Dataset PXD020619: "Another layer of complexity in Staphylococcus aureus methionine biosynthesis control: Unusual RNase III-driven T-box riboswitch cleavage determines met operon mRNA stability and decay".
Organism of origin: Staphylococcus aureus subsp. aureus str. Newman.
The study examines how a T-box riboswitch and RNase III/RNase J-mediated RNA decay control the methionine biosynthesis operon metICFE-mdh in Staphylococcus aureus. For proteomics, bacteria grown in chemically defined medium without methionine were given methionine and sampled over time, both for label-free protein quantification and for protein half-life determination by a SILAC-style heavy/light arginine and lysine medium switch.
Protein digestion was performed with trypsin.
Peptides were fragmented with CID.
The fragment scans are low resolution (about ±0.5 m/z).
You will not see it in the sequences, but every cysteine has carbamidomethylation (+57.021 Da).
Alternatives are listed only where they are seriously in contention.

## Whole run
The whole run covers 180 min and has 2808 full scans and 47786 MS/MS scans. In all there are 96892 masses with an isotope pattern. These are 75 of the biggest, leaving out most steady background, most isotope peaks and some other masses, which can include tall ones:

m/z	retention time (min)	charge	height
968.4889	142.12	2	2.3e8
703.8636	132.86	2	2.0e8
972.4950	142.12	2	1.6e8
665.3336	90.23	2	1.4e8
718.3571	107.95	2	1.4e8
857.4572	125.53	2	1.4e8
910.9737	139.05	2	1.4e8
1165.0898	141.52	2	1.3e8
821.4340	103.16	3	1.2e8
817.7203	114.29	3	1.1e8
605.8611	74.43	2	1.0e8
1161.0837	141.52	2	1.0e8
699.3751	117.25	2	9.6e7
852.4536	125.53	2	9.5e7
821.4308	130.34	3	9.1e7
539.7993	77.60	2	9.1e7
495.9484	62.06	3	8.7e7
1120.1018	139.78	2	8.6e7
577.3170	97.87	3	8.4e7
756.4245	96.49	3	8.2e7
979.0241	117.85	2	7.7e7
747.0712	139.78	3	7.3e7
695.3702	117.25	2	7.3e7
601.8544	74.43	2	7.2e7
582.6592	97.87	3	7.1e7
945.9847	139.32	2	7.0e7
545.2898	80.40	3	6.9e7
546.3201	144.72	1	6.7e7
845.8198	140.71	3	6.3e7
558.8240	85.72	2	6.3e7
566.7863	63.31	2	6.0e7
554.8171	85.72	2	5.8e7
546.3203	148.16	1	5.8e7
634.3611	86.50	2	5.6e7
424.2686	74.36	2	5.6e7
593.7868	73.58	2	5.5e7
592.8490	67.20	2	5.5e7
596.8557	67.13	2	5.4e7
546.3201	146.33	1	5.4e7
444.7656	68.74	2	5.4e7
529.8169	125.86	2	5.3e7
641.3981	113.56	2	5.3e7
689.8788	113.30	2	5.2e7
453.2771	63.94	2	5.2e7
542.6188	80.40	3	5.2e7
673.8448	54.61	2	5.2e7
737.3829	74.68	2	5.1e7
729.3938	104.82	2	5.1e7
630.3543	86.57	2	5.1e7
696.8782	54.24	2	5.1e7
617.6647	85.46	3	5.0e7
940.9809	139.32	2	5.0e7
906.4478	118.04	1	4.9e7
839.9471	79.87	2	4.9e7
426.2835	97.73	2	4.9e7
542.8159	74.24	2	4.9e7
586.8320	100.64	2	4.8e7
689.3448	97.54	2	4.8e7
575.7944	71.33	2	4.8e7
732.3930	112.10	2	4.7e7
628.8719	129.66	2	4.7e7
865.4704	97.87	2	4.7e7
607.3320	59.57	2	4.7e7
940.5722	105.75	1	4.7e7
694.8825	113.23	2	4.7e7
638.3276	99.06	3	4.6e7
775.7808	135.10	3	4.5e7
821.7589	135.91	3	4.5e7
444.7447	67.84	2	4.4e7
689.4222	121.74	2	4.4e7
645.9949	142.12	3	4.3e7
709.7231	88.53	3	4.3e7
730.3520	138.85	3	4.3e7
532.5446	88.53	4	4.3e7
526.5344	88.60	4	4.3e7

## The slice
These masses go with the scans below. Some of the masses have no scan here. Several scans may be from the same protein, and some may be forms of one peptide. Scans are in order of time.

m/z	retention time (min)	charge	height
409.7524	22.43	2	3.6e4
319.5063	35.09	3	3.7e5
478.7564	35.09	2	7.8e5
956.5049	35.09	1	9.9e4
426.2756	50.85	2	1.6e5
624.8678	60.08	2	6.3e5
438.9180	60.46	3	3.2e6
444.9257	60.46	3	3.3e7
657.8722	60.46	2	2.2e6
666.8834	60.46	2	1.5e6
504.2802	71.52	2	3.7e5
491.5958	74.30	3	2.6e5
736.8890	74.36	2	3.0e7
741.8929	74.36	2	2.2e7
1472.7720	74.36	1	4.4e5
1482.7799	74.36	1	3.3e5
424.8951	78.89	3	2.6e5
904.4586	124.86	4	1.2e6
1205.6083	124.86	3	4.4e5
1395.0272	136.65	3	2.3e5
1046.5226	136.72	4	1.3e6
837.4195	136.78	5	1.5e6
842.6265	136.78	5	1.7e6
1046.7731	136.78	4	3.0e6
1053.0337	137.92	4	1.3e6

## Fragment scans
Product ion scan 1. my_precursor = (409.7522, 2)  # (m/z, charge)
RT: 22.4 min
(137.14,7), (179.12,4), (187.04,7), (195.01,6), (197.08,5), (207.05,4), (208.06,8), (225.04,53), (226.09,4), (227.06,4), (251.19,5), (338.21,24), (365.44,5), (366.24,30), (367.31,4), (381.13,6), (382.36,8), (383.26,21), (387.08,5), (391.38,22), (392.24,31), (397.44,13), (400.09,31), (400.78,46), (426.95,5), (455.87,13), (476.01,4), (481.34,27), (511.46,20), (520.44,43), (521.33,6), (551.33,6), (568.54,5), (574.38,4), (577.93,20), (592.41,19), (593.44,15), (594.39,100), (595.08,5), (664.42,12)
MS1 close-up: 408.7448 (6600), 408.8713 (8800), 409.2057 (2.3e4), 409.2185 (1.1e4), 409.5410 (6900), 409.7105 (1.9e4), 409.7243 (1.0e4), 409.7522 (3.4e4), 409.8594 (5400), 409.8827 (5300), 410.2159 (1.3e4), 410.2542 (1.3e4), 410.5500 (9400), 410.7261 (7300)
Candidate peptides:
- SHLVNIK(+8) (firm, 99%)
Source protein: TelA-like protein SAV1406 (SAV1406, P60107)
Peak annotations:
- y3, 382.36
- y4, 481.34
- y5, 594.39
- y6^2, 366.24
- b2, 225.04
- b3, 338.21
- b5, 551.33
- b6, 664.42
- y1-H2O, 137.14
- y2-NH3, 251.19
- b2-H2O, 207.05
- a2, 197.08
- precursor-H2O^2, 400.78

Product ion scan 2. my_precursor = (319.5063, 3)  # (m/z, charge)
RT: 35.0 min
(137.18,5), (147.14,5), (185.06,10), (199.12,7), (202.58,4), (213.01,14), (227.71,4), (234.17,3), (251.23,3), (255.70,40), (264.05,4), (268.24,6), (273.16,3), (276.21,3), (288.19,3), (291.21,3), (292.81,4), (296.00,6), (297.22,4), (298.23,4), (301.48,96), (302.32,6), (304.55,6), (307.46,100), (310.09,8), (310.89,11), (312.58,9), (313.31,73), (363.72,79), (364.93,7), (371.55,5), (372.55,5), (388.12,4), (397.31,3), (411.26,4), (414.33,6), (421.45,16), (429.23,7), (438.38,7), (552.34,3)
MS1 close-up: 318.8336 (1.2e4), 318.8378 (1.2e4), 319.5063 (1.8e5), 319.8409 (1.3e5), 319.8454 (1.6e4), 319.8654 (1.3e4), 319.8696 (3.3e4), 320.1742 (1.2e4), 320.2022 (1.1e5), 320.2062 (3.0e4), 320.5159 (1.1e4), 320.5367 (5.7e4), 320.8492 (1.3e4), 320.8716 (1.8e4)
Candidate peptides:
- ETTDLLHK (firm, 99%)
Source protein: UPF0478 protein SAV1739 (SAV1739, Q99TC5)
Peak annotations:
- y1, 147.14
- y3, 397.31
- y4^2, 255.70
- y5^2, 313.31
- y6^2, 363.72
- y7^2, 414.33
- b2-H2O, 213.01

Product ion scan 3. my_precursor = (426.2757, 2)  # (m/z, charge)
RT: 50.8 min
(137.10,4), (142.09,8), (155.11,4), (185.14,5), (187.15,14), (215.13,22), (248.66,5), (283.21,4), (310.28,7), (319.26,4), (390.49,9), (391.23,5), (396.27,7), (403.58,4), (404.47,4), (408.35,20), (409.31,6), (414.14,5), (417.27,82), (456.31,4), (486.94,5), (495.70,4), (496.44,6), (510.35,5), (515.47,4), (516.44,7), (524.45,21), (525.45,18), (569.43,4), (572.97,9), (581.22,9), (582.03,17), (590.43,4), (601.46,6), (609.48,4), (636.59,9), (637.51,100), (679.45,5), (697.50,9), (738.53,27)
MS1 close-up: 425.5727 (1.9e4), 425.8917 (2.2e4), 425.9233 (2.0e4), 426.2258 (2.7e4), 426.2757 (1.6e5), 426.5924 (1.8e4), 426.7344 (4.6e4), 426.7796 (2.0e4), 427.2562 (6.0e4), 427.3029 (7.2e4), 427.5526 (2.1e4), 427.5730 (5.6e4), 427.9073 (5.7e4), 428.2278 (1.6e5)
Candidate peptides:
- ITIQLQK(+8) (firm, 99%)
Source protein: TelA-like protein SAV1406 (SAV1406, P60107)
Peak annotations:
- y1, 155.11
- y2, 283.21
- y3, 396.27
- y4, 524.45
- y5, 637.51
- y5^2, 319.26
- y6, 738.53
- b2, 215.13
- b4, 456.31
- b5, 569.43
- b6, 697.50
- y1-H2O, 137.10
- b3-H2O, 310.28
- b6-H2O, 679.45
- a2, 187.15
- precursor-H2O^2, 417.27

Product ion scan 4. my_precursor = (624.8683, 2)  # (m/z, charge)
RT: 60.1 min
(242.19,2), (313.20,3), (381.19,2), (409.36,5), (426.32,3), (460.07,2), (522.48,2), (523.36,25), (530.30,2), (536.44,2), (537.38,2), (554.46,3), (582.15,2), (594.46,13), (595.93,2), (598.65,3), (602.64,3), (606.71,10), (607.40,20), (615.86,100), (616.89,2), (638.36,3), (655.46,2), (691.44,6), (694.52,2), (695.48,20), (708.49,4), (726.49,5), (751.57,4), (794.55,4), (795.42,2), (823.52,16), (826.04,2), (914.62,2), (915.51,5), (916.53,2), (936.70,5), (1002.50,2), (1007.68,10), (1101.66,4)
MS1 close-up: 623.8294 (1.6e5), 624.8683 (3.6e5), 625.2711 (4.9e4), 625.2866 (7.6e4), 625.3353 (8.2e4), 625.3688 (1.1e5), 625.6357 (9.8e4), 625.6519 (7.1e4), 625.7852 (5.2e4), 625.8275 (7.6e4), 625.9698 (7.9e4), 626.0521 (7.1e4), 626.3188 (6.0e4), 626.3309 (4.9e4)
Candidate peptides:
- QIALQTAPQIR(+10) (firm, 99%)
Source protein: TelA-like protein SAV1406 (SAV1406, P60107)
Peak annotations:
- y4, 523.36
- y5, 594.46
- y6, 695.48
- y8, 936.70
- y9, 1007.68
- b2, 242.19
- b3, 313.20
- b5, 554.46
- b6, 655.46
- b7, 726.49
- b5-H2O, 536.44
- b6-NH3, 638.36
- b7-H2O, 708.49
- y7 or b8, 823.52
- precursor-H2O^2, 615.86

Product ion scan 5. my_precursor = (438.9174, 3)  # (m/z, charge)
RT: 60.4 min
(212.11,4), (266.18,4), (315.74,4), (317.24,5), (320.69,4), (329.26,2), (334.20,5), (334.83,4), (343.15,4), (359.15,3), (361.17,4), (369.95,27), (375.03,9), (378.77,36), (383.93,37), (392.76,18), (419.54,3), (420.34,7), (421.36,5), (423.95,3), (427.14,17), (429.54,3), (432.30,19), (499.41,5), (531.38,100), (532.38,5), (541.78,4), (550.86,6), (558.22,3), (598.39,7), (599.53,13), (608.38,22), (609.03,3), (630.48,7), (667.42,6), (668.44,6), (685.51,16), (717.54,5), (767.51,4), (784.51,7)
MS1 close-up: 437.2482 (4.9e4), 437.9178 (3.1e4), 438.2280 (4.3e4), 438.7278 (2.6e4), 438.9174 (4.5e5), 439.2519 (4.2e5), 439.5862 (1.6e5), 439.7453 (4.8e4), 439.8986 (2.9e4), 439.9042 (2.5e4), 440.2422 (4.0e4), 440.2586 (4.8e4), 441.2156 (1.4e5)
Candidate peptides:
- VDRLNSVVDAVK (firm, 99%)
Source protein: UPF0478 protein SAV1739 (SAV1739, Q99TC5)
Peak annotations:
- y3, 317.24
- y4, 432.30
- y5, 531.38
- y5^2, 266.18
- y6, 630.48
- y6^2, 315.74
- y7, 717.54
- y10^2, 550.86
- y11^2, 608.38
- b5, 598.39
- b6, 685.51
- b7, 784.51
- b7^2, 392.76
- y11-H2O^2, 599.53
- b6-H2O, 667.42
- b6-NH3, 668.44
- b7-NH3, 767.51
- b7-H2O^2, 383.93
- y5 13C, 532.38

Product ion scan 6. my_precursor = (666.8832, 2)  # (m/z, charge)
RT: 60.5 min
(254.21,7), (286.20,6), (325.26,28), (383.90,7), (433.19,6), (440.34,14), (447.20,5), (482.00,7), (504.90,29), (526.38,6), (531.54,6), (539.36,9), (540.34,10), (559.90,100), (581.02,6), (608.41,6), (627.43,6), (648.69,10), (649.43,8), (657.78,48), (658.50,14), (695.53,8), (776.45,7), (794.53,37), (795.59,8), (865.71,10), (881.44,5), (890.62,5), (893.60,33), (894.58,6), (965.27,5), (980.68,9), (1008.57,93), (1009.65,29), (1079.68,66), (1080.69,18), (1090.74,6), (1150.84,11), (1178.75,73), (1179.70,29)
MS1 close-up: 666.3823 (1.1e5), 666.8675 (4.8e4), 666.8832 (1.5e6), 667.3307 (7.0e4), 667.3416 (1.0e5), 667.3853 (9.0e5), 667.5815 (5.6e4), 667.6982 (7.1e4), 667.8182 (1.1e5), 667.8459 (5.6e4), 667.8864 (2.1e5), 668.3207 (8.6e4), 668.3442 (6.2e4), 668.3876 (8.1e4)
Candidate peptides:
- VDR(+10)LNSVVDAVK(+8) (firm, 99%)
Source protein: UPF0478 protein SAV1739 (SAV1739, Q99TC5)
Peak annotations:
- y2, 254.21
- y3, 325.26
- y4, 440.34
- y5, 539.36
- y10^2, 559.90
- b5, 608.41
- b6, 695.53
- b7, 794.53
- b8, 893.60
- b9, 1008.57
- b9^2, 504.90
- b10, 1079.68
- b10^2, 540.34
- b11, 1178.75
- b7-H2O, 776.45
- a9, 980.68
- precursor-H2O^2, 657.78
- b7 13C, 795.59
- b8 13C, 894.58
- b9 13C, 1009.65
- b10 13C, 1080.69
- b11 13C, 1179.70

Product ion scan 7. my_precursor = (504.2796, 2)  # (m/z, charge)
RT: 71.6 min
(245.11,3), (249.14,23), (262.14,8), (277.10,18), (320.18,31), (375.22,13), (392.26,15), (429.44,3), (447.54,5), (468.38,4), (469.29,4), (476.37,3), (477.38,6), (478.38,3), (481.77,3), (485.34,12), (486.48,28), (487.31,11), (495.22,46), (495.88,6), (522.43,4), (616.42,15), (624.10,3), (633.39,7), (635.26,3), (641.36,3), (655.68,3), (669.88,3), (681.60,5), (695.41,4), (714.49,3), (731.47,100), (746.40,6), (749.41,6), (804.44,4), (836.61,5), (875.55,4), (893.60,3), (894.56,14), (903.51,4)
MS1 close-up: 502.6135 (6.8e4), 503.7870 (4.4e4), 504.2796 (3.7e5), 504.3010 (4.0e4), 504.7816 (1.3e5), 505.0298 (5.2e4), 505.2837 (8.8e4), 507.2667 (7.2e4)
Candidate peptides:
- IYDLQLSR (firm, 99%)
Source protein: TelA-like protein SAV1406 (SAV1406, P60107)
Peak annotations:
- y2, 262.14
- y3, 375.22
- y5, 616.42
- y6, 731.47
- y7, 894.56
- b2, 277.10
- b3, 392.26
- b5, 633.39
- b6, 746.40
- y2-NH3, 245.11
- y4-H2O, 485.34
- y6-NH3, 714.49
- a2, 249.14
- precursor-H2O^2, 495.22

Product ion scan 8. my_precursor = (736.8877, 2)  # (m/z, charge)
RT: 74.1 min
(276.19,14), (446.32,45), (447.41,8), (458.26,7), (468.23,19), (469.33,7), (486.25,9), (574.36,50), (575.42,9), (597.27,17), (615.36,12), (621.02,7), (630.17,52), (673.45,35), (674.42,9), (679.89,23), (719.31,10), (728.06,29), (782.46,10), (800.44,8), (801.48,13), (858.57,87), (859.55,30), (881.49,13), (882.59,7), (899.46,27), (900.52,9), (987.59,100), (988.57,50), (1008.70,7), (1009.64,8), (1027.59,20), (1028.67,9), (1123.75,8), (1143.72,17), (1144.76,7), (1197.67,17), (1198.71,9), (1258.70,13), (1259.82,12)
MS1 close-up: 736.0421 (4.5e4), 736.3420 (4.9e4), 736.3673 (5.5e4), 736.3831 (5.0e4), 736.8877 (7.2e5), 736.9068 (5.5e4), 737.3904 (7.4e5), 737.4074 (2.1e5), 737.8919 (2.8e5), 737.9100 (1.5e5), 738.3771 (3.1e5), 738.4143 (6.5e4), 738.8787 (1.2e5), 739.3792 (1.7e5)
Candidate peptides:
- TLDGVEGQVQGITR (firm, 99%)
Source protein: UPF0478 protein SAV1739 (SAV1739, Q99TC5)
Peak annotations:
- y2, 276.19
- y4, 446.32
- y5, 574.36
- y6, 673.45
- y7, 801.48
- y8, 858.57
- y9, 987.59
- y11, 1143.72
- y12, 1258.70
- y12^2, 630.17
- b5, 486.25
- b6, 615.36
- b8, 800.44
- b9, 899.46
- b10, 1027.59
- b12, 1197.67
- y12-H2O^2, 621.02
- b5-H2O, 468.23
- b6-H2O, 597.27
- b8-H2O, 782.46
- b9-H2O, 881.49
- b10-H2O, 1009.64
- a5, 458.26
- precursor-H2O^2, 728.06
- y4 13C, 447.41
- y5 13C, 575.42
- y6 13C, 674.42
- y8 13C, 859.55
- b9 13C, 900.52
- y9 13C, 988.57
- b10 13C, 1028.67
- y11 13C, 1144.76
- b12 13C, 1198.71
- y12 13C, 1259.82

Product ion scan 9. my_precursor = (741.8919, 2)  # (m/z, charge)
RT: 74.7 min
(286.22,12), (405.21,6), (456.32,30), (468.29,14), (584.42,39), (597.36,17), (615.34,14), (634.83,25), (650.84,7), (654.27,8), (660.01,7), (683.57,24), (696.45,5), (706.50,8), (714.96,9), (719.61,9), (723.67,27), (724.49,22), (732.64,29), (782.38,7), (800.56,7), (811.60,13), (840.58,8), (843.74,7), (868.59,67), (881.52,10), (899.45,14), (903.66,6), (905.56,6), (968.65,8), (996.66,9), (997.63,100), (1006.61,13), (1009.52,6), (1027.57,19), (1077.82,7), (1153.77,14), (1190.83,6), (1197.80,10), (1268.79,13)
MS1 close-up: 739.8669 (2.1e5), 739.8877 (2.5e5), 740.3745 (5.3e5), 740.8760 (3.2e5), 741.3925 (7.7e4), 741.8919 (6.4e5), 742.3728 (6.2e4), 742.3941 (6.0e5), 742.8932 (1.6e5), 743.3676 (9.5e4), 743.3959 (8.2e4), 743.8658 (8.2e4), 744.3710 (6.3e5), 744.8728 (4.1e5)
Relative to scan 8, the neutral mass is about 10.01 Da heavier. Recurring here: scan 8's b6, b8, b9, b10 and b12. Moved by the same mass: scan 8's y2 to 286.22, y4 to 456.32, y5 to 584.42, y6 to 683.57, y7 to 811.60.
Candidate peptides:
- TLDGVEGQVQGITR(+10) (firm, 99%)
Source protein: UPF0478 protein SAV1739 (SAV1739, Q99TC5)
Peak annotations:
- y2, 286.22
- y4, 456.32
- y5, 584.42
- y6, 683.57
- y7, 811.60
- y8, 868.59
- y9, 997.63
- y11, 1153.77
- y12, 1268.79
- y12^2, 634.83
- b6, 615.34
- b8, 800.56
- b9, 899.45
- b10, 1027.57
- b12, 1197.80
- b5-H2O, 468.29
- b6-H2O, 597.36
- b8-H2O, 782.38
- b9-H2O, 881.52
- b10-H2O, 1009.52

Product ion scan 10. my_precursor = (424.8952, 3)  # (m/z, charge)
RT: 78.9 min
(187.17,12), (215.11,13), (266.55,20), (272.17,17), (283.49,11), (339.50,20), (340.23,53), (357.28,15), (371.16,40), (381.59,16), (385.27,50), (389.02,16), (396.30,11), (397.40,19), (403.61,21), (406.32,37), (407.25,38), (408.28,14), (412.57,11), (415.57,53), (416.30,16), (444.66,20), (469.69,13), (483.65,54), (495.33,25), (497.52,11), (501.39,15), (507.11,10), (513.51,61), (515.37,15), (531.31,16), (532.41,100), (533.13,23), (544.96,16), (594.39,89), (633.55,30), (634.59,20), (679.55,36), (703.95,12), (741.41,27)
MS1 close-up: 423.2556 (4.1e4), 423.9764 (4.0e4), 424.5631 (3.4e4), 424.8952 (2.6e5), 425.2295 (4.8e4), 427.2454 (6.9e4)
Candidate peptides:
- K(+8)DDQVFFLSR(+10) (firm, 99%)
Source protein: Ribonuclease BN (NWMN_1821, A0A0H3K978)
Peak annotations:
- y2, 272.17
- y3, 385.27
- y4, 532.41
- y5, 679.55
- y5^2, 340.23
- b4, 495.33
- b5, 594.39
- b6, 741.41
- b6^2, 371.16
- b8^2, 501.39
- b9^2, 544.96
- y4-NH3, 515.37

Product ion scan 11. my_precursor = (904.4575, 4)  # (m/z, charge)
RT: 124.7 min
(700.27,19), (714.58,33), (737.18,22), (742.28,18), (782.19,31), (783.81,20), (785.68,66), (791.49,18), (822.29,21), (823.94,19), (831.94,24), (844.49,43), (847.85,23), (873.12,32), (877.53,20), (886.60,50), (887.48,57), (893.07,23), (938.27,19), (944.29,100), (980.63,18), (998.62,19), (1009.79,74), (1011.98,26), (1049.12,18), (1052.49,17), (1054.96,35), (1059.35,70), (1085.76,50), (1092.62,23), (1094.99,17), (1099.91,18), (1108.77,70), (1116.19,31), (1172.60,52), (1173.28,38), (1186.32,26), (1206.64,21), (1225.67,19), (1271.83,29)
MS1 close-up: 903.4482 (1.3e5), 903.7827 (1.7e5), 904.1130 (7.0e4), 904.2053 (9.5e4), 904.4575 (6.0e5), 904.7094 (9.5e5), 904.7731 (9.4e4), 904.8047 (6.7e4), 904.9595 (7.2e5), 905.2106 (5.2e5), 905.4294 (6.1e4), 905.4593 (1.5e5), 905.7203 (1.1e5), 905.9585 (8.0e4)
Candidate peptides:
- VTNSITHNISQNEDK(+8)ISQVVQWSNVAMEIADK(+8) (good, 90%)
Source protein: UPF0478 protein SAV1739 (SAV1739, Q99TC5)
Peak annotations:
- y6, 714.58
- y7, 785.68
- y9, 998.62
- y10, 1085.76
- y11, 1271.83
- b18^2, 1009.79
- b19^2, 1059.35
- b20^2, 1108.77
- b21^2, 1172.60
- b27^3, 1011.98
- b28^3, 1054.96
- b29^3, 1092.62
- b30^3, 1116.19
- b20-H2O^2, 1099.91
- b9 or y9-H2O, 980.63

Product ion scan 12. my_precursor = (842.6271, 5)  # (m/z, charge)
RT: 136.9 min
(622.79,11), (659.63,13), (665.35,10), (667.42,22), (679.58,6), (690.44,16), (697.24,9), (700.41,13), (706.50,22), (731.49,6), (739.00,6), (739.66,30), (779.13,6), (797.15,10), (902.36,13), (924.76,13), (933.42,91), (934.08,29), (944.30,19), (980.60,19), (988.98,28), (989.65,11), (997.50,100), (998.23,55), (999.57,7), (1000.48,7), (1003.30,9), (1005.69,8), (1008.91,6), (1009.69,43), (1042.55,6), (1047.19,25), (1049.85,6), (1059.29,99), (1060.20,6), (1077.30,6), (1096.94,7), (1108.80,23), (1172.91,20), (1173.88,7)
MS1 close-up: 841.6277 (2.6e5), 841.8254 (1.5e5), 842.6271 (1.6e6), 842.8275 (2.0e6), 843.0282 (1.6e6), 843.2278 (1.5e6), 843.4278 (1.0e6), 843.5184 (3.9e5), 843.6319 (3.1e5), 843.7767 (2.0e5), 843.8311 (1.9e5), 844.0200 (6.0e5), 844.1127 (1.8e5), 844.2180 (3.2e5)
Compared with scan 11, the neutral mass is about 594.30 Da heavier. Recurring here: that scan's b18^2, b19^2, b20^2 and b21^2.
Candidate peptides:
- VTNSITHNISQNEDK(+8)ISQVVQWSNVAMEIADK(+8)WQNR(+10) (good, 90%)
Source protein: UPF0478 protein SAV1739 (SAV1739, Q99TC5)
Peak annotations:
- y11^2, 690.44
- y15^2, 933.42
- y16^2, 997.50
- y17^2, 1047.19
- y18^2, 1096.94
- y23^3, 924.76
- y27^3, 1077.30
- b9, 980.60
- b16^2, 902.36
- b18^2, 1009.69
- b19^2, 1059.29
- b19^3, 706.50
- b20^2, 1108.80
- b20^3, 739.66
- b21^2, 1172.91
- b25^3, 944.30
- y13^2 or y20-H2O^3, 797.15
- y25^3 or b27-H2O^3, 1005.69

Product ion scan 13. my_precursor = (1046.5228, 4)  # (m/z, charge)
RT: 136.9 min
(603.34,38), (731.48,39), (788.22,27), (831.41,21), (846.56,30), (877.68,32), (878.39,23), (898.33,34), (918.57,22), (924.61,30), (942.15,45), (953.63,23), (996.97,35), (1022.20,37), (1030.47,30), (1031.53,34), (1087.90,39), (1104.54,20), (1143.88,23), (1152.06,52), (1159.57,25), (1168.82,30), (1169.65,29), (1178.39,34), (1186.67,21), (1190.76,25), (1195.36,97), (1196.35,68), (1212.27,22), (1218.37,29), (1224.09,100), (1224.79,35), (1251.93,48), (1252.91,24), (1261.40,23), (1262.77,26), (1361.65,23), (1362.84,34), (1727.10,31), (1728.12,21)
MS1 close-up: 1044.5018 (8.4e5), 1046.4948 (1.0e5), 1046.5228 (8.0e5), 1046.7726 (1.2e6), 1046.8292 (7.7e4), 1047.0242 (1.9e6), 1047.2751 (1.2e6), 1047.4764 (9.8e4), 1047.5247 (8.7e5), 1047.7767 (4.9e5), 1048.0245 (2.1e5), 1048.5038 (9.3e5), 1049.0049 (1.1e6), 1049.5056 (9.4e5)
Candidate peptides:
- VTNSITHNISQNEDKISQVVQWSNVAMEIADKWQNR (firm, 99%)
Source protein: UPF0478 protein SAV1739 (SAV1739, Q99TC5)
Peak annotations:
- y4, 603.34
- y5, 731.48
- y6, 846.56
- y8, 1030.47
- y9, 1159.57
- y11, 1361.65
- y13^2, 788.22
- y14^2, 831.41
- y15^2, 924.61
- y18^2, 1087.90
- y19^2, 1152.06
- y20^2, 1195.36
- y21^2, 1251.93
- y22^3, 877.68
- b16^2, 898.33
- b20^2, 1104.54
- b21^2, 1168.82
- b31^2, 1727.10
- y32^3 or b22^2, 1261.40

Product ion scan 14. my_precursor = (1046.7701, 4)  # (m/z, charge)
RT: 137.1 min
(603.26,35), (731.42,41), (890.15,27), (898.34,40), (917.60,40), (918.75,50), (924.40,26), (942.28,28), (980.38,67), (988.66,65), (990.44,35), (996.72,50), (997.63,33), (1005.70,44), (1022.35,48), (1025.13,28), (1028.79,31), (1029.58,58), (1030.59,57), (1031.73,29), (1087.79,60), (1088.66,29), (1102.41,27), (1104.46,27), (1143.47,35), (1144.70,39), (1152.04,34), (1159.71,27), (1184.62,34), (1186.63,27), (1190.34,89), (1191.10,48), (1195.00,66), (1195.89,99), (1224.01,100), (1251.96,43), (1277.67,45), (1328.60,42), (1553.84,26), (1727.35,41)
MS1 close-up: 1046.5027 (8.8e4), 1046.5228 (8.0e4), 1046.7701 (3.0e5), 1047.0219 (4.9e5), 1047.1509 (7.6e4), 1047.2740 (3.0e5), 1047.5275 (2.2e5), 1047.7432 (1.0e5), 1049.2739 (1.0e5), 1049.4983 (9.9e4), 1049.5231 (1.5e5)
Candidate peptides:
- VTNSITHNISQNEDKISQVVQWSNVAMEIADKWQNR via the M+1 peak (fair, 75%)
Source protein: UPF0478 protein SAV1739 (SAV1739, Q99TC5), if the peptide is right
Peak annotations:
- y4, 603.26
- y5, 731.42
- y7, 917.60
- y9, 1159.71
- y15^2, 924.40
- y16^2, 988.66
- y18^2, 1087.79
- y20^2, 1195.00
- y21^2, 1251.96
- y29^3, 1144.70
- y30^3, 1190.34
- y31^3, 1224.01
- y34^3, 1328.60
- b9, 980.38
- b14, 1553.84
- b16^2, 898.34
- b18^2, 1005.70
- b20^2, 1104.46
- y19^2 or b31^3, 1152.04

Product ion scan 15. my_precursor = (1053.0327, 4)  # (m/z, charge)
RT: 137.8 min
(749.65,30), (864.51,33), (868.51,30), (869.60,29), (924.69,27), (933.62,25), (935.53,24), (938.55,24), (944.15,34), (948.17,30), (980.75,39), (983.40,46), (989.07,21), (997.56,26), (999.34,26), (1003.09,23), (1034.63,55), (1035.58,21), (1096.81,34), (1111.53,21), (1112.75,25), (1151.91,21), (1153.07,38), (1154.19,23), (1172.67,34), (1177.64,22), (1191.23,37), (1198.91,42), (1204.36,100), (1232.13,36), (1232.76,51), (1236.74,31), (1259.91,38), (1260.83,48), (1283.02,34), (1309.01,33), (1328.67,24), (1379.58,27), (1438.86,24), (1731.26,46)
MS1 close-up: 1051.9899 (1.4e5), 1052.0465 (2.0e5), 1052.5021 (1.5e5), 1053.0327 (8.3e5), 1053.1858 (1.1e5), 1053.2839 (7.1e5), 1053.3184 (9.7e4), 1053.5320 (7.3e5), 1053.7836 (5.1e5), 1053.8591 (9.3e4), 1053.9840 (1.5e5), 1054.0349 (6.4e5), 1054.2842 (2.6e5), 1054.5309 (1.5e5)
The same neutral mass as scan 12, in a different charge state. Shared peaks include that scan's b9, b21^2, y15^2, y16^2 and y18^2.
Candidate peptides:
- VTNSITHNISQNEDK(+8)ISQVVQWSNVAMEIADK(+8)WQNR(+10) (good, 90%)
Source protein: UPF0478 protein SAV1739 (SAV1739, Q99TC5)
Peak annotations:
- y5, 749.65
- y6, 864.51
- y7, 935.53
- y9, 1177.64
- y10, 1309.01
- y11, 1379.58
- y15^2, 933.62
- y16^2, 997.56
- y18^2, 1096.81
- y20^2, 1204.36
- y21^2, 1260.83
- y22^2, 1328.67
- y29^3, 1153.07
- y30^3, 1198.91
- y31^3, 1232.76
- b9, 980.75
- b13, 1438.86
- b21^2, 1172.67
- b31^2, 1731.26
- y19-H2O^2, 1151.91
- y23^3 or y15-H2O^2, 924.69

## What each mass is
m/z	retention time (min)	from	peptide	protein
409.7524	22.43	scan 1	SHLVNIK(+8)	SAV1406
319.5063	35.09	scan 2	ETTDLLHK	SAV1739
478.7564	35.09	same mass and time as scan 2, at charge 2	ETTDLLHK	SAV1739
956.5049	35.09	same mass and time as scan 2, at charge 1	ETTDLLHK	SAV1739
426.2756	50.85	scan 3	ITIQLQK(+8)	SAV1406
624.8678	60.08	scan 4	QIALQTAPQIR(+10)	SAV1406
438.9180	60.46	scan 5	VDRLNSVVDAVK	SAV1739
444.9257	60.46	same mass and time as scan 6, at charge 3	VDR(+10)LNSVVDAVK(+8)	SAV1739
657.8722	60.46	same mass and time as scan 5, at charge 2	VDRLNSVVDAVK	SAV1739
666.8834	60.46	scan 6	VDR(+10)LNSVVDAVK(+8)	SAV1739
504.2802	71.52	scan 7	IYDLQLSR	SAV1406
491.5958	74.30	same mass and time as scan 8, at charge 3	TLDGVEGQVQGITR	SAV1739
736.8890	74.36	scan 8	TLDGVEGQVQGITR	SAV1739
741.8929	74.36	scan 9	TLDGVEGQVQGITR(+10)	SAV1739
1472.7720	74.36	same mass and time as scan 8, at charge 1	TLDGVEGQVQGITR	SAV1739
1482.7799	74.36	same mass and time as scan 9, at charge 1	TLDGVEGQVQGITR(+10)	SAV1739
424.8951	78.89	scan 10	K(+8)DDQVFFLSR(+10)	Ribonuclease BN (A0A0H3K978)
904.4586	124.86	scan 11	VTNSITHNISQNEDK(+8)ISQVVQWSNVAMEIADK(+8)	SAV1739
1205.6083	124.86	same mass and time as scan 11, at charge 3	VTNSITHNISQNEDK(+8)ISQVVQWSNVAMEIADK(+8)	SAV1739
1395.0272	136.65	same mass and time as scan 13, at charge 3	VTNSITHNISQNEDKISQVVQWSNVAMEIADKWQNR	SAV1739
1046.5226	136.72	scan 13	VTNSITHNISQNEDKISQVVQWSNVAMEIADKWQNR	SAV1739
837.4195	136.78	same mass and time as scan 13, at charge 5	VTNSITHNISQNEDKISQVVQWSNVAMEIADKWQNR	SAV1739
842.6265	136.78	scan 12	VTNSITHNISQNEDK(+8)ISQVVQWSNVAMEIADK(+8)WQNR(+10)	SAV1739
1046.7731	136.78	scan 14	VTNSITHNISQNEDKISQVVQWSNVAMEIADKWQNR via the M+1 peak (uncertain)	SAV1739, if the peptide is right
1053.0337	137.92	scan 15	VTNSITHNISQNEDK(+8)ISQVVQWSNVAMEIADK(+8)WQNR(+10)	SAV1739

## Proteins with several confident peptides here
- Scans 1, 3, 4 and 7: 4 peptides of TelA-like protein SAV1406 (SAV1406, P60107). These scans cover residues 140-146, 224-242 and 366-372 of its 378 residues.
- Scans 2, 5, 6, 8, 9, 11, 12, 13 and 15: 5 peptides of UPF0478 protein SAV1739 (SAV1739, Q99TC5). These scans cover residues 40-61, 73-84 and 100-135 of its 163 residues. Scan 14 may belong here too.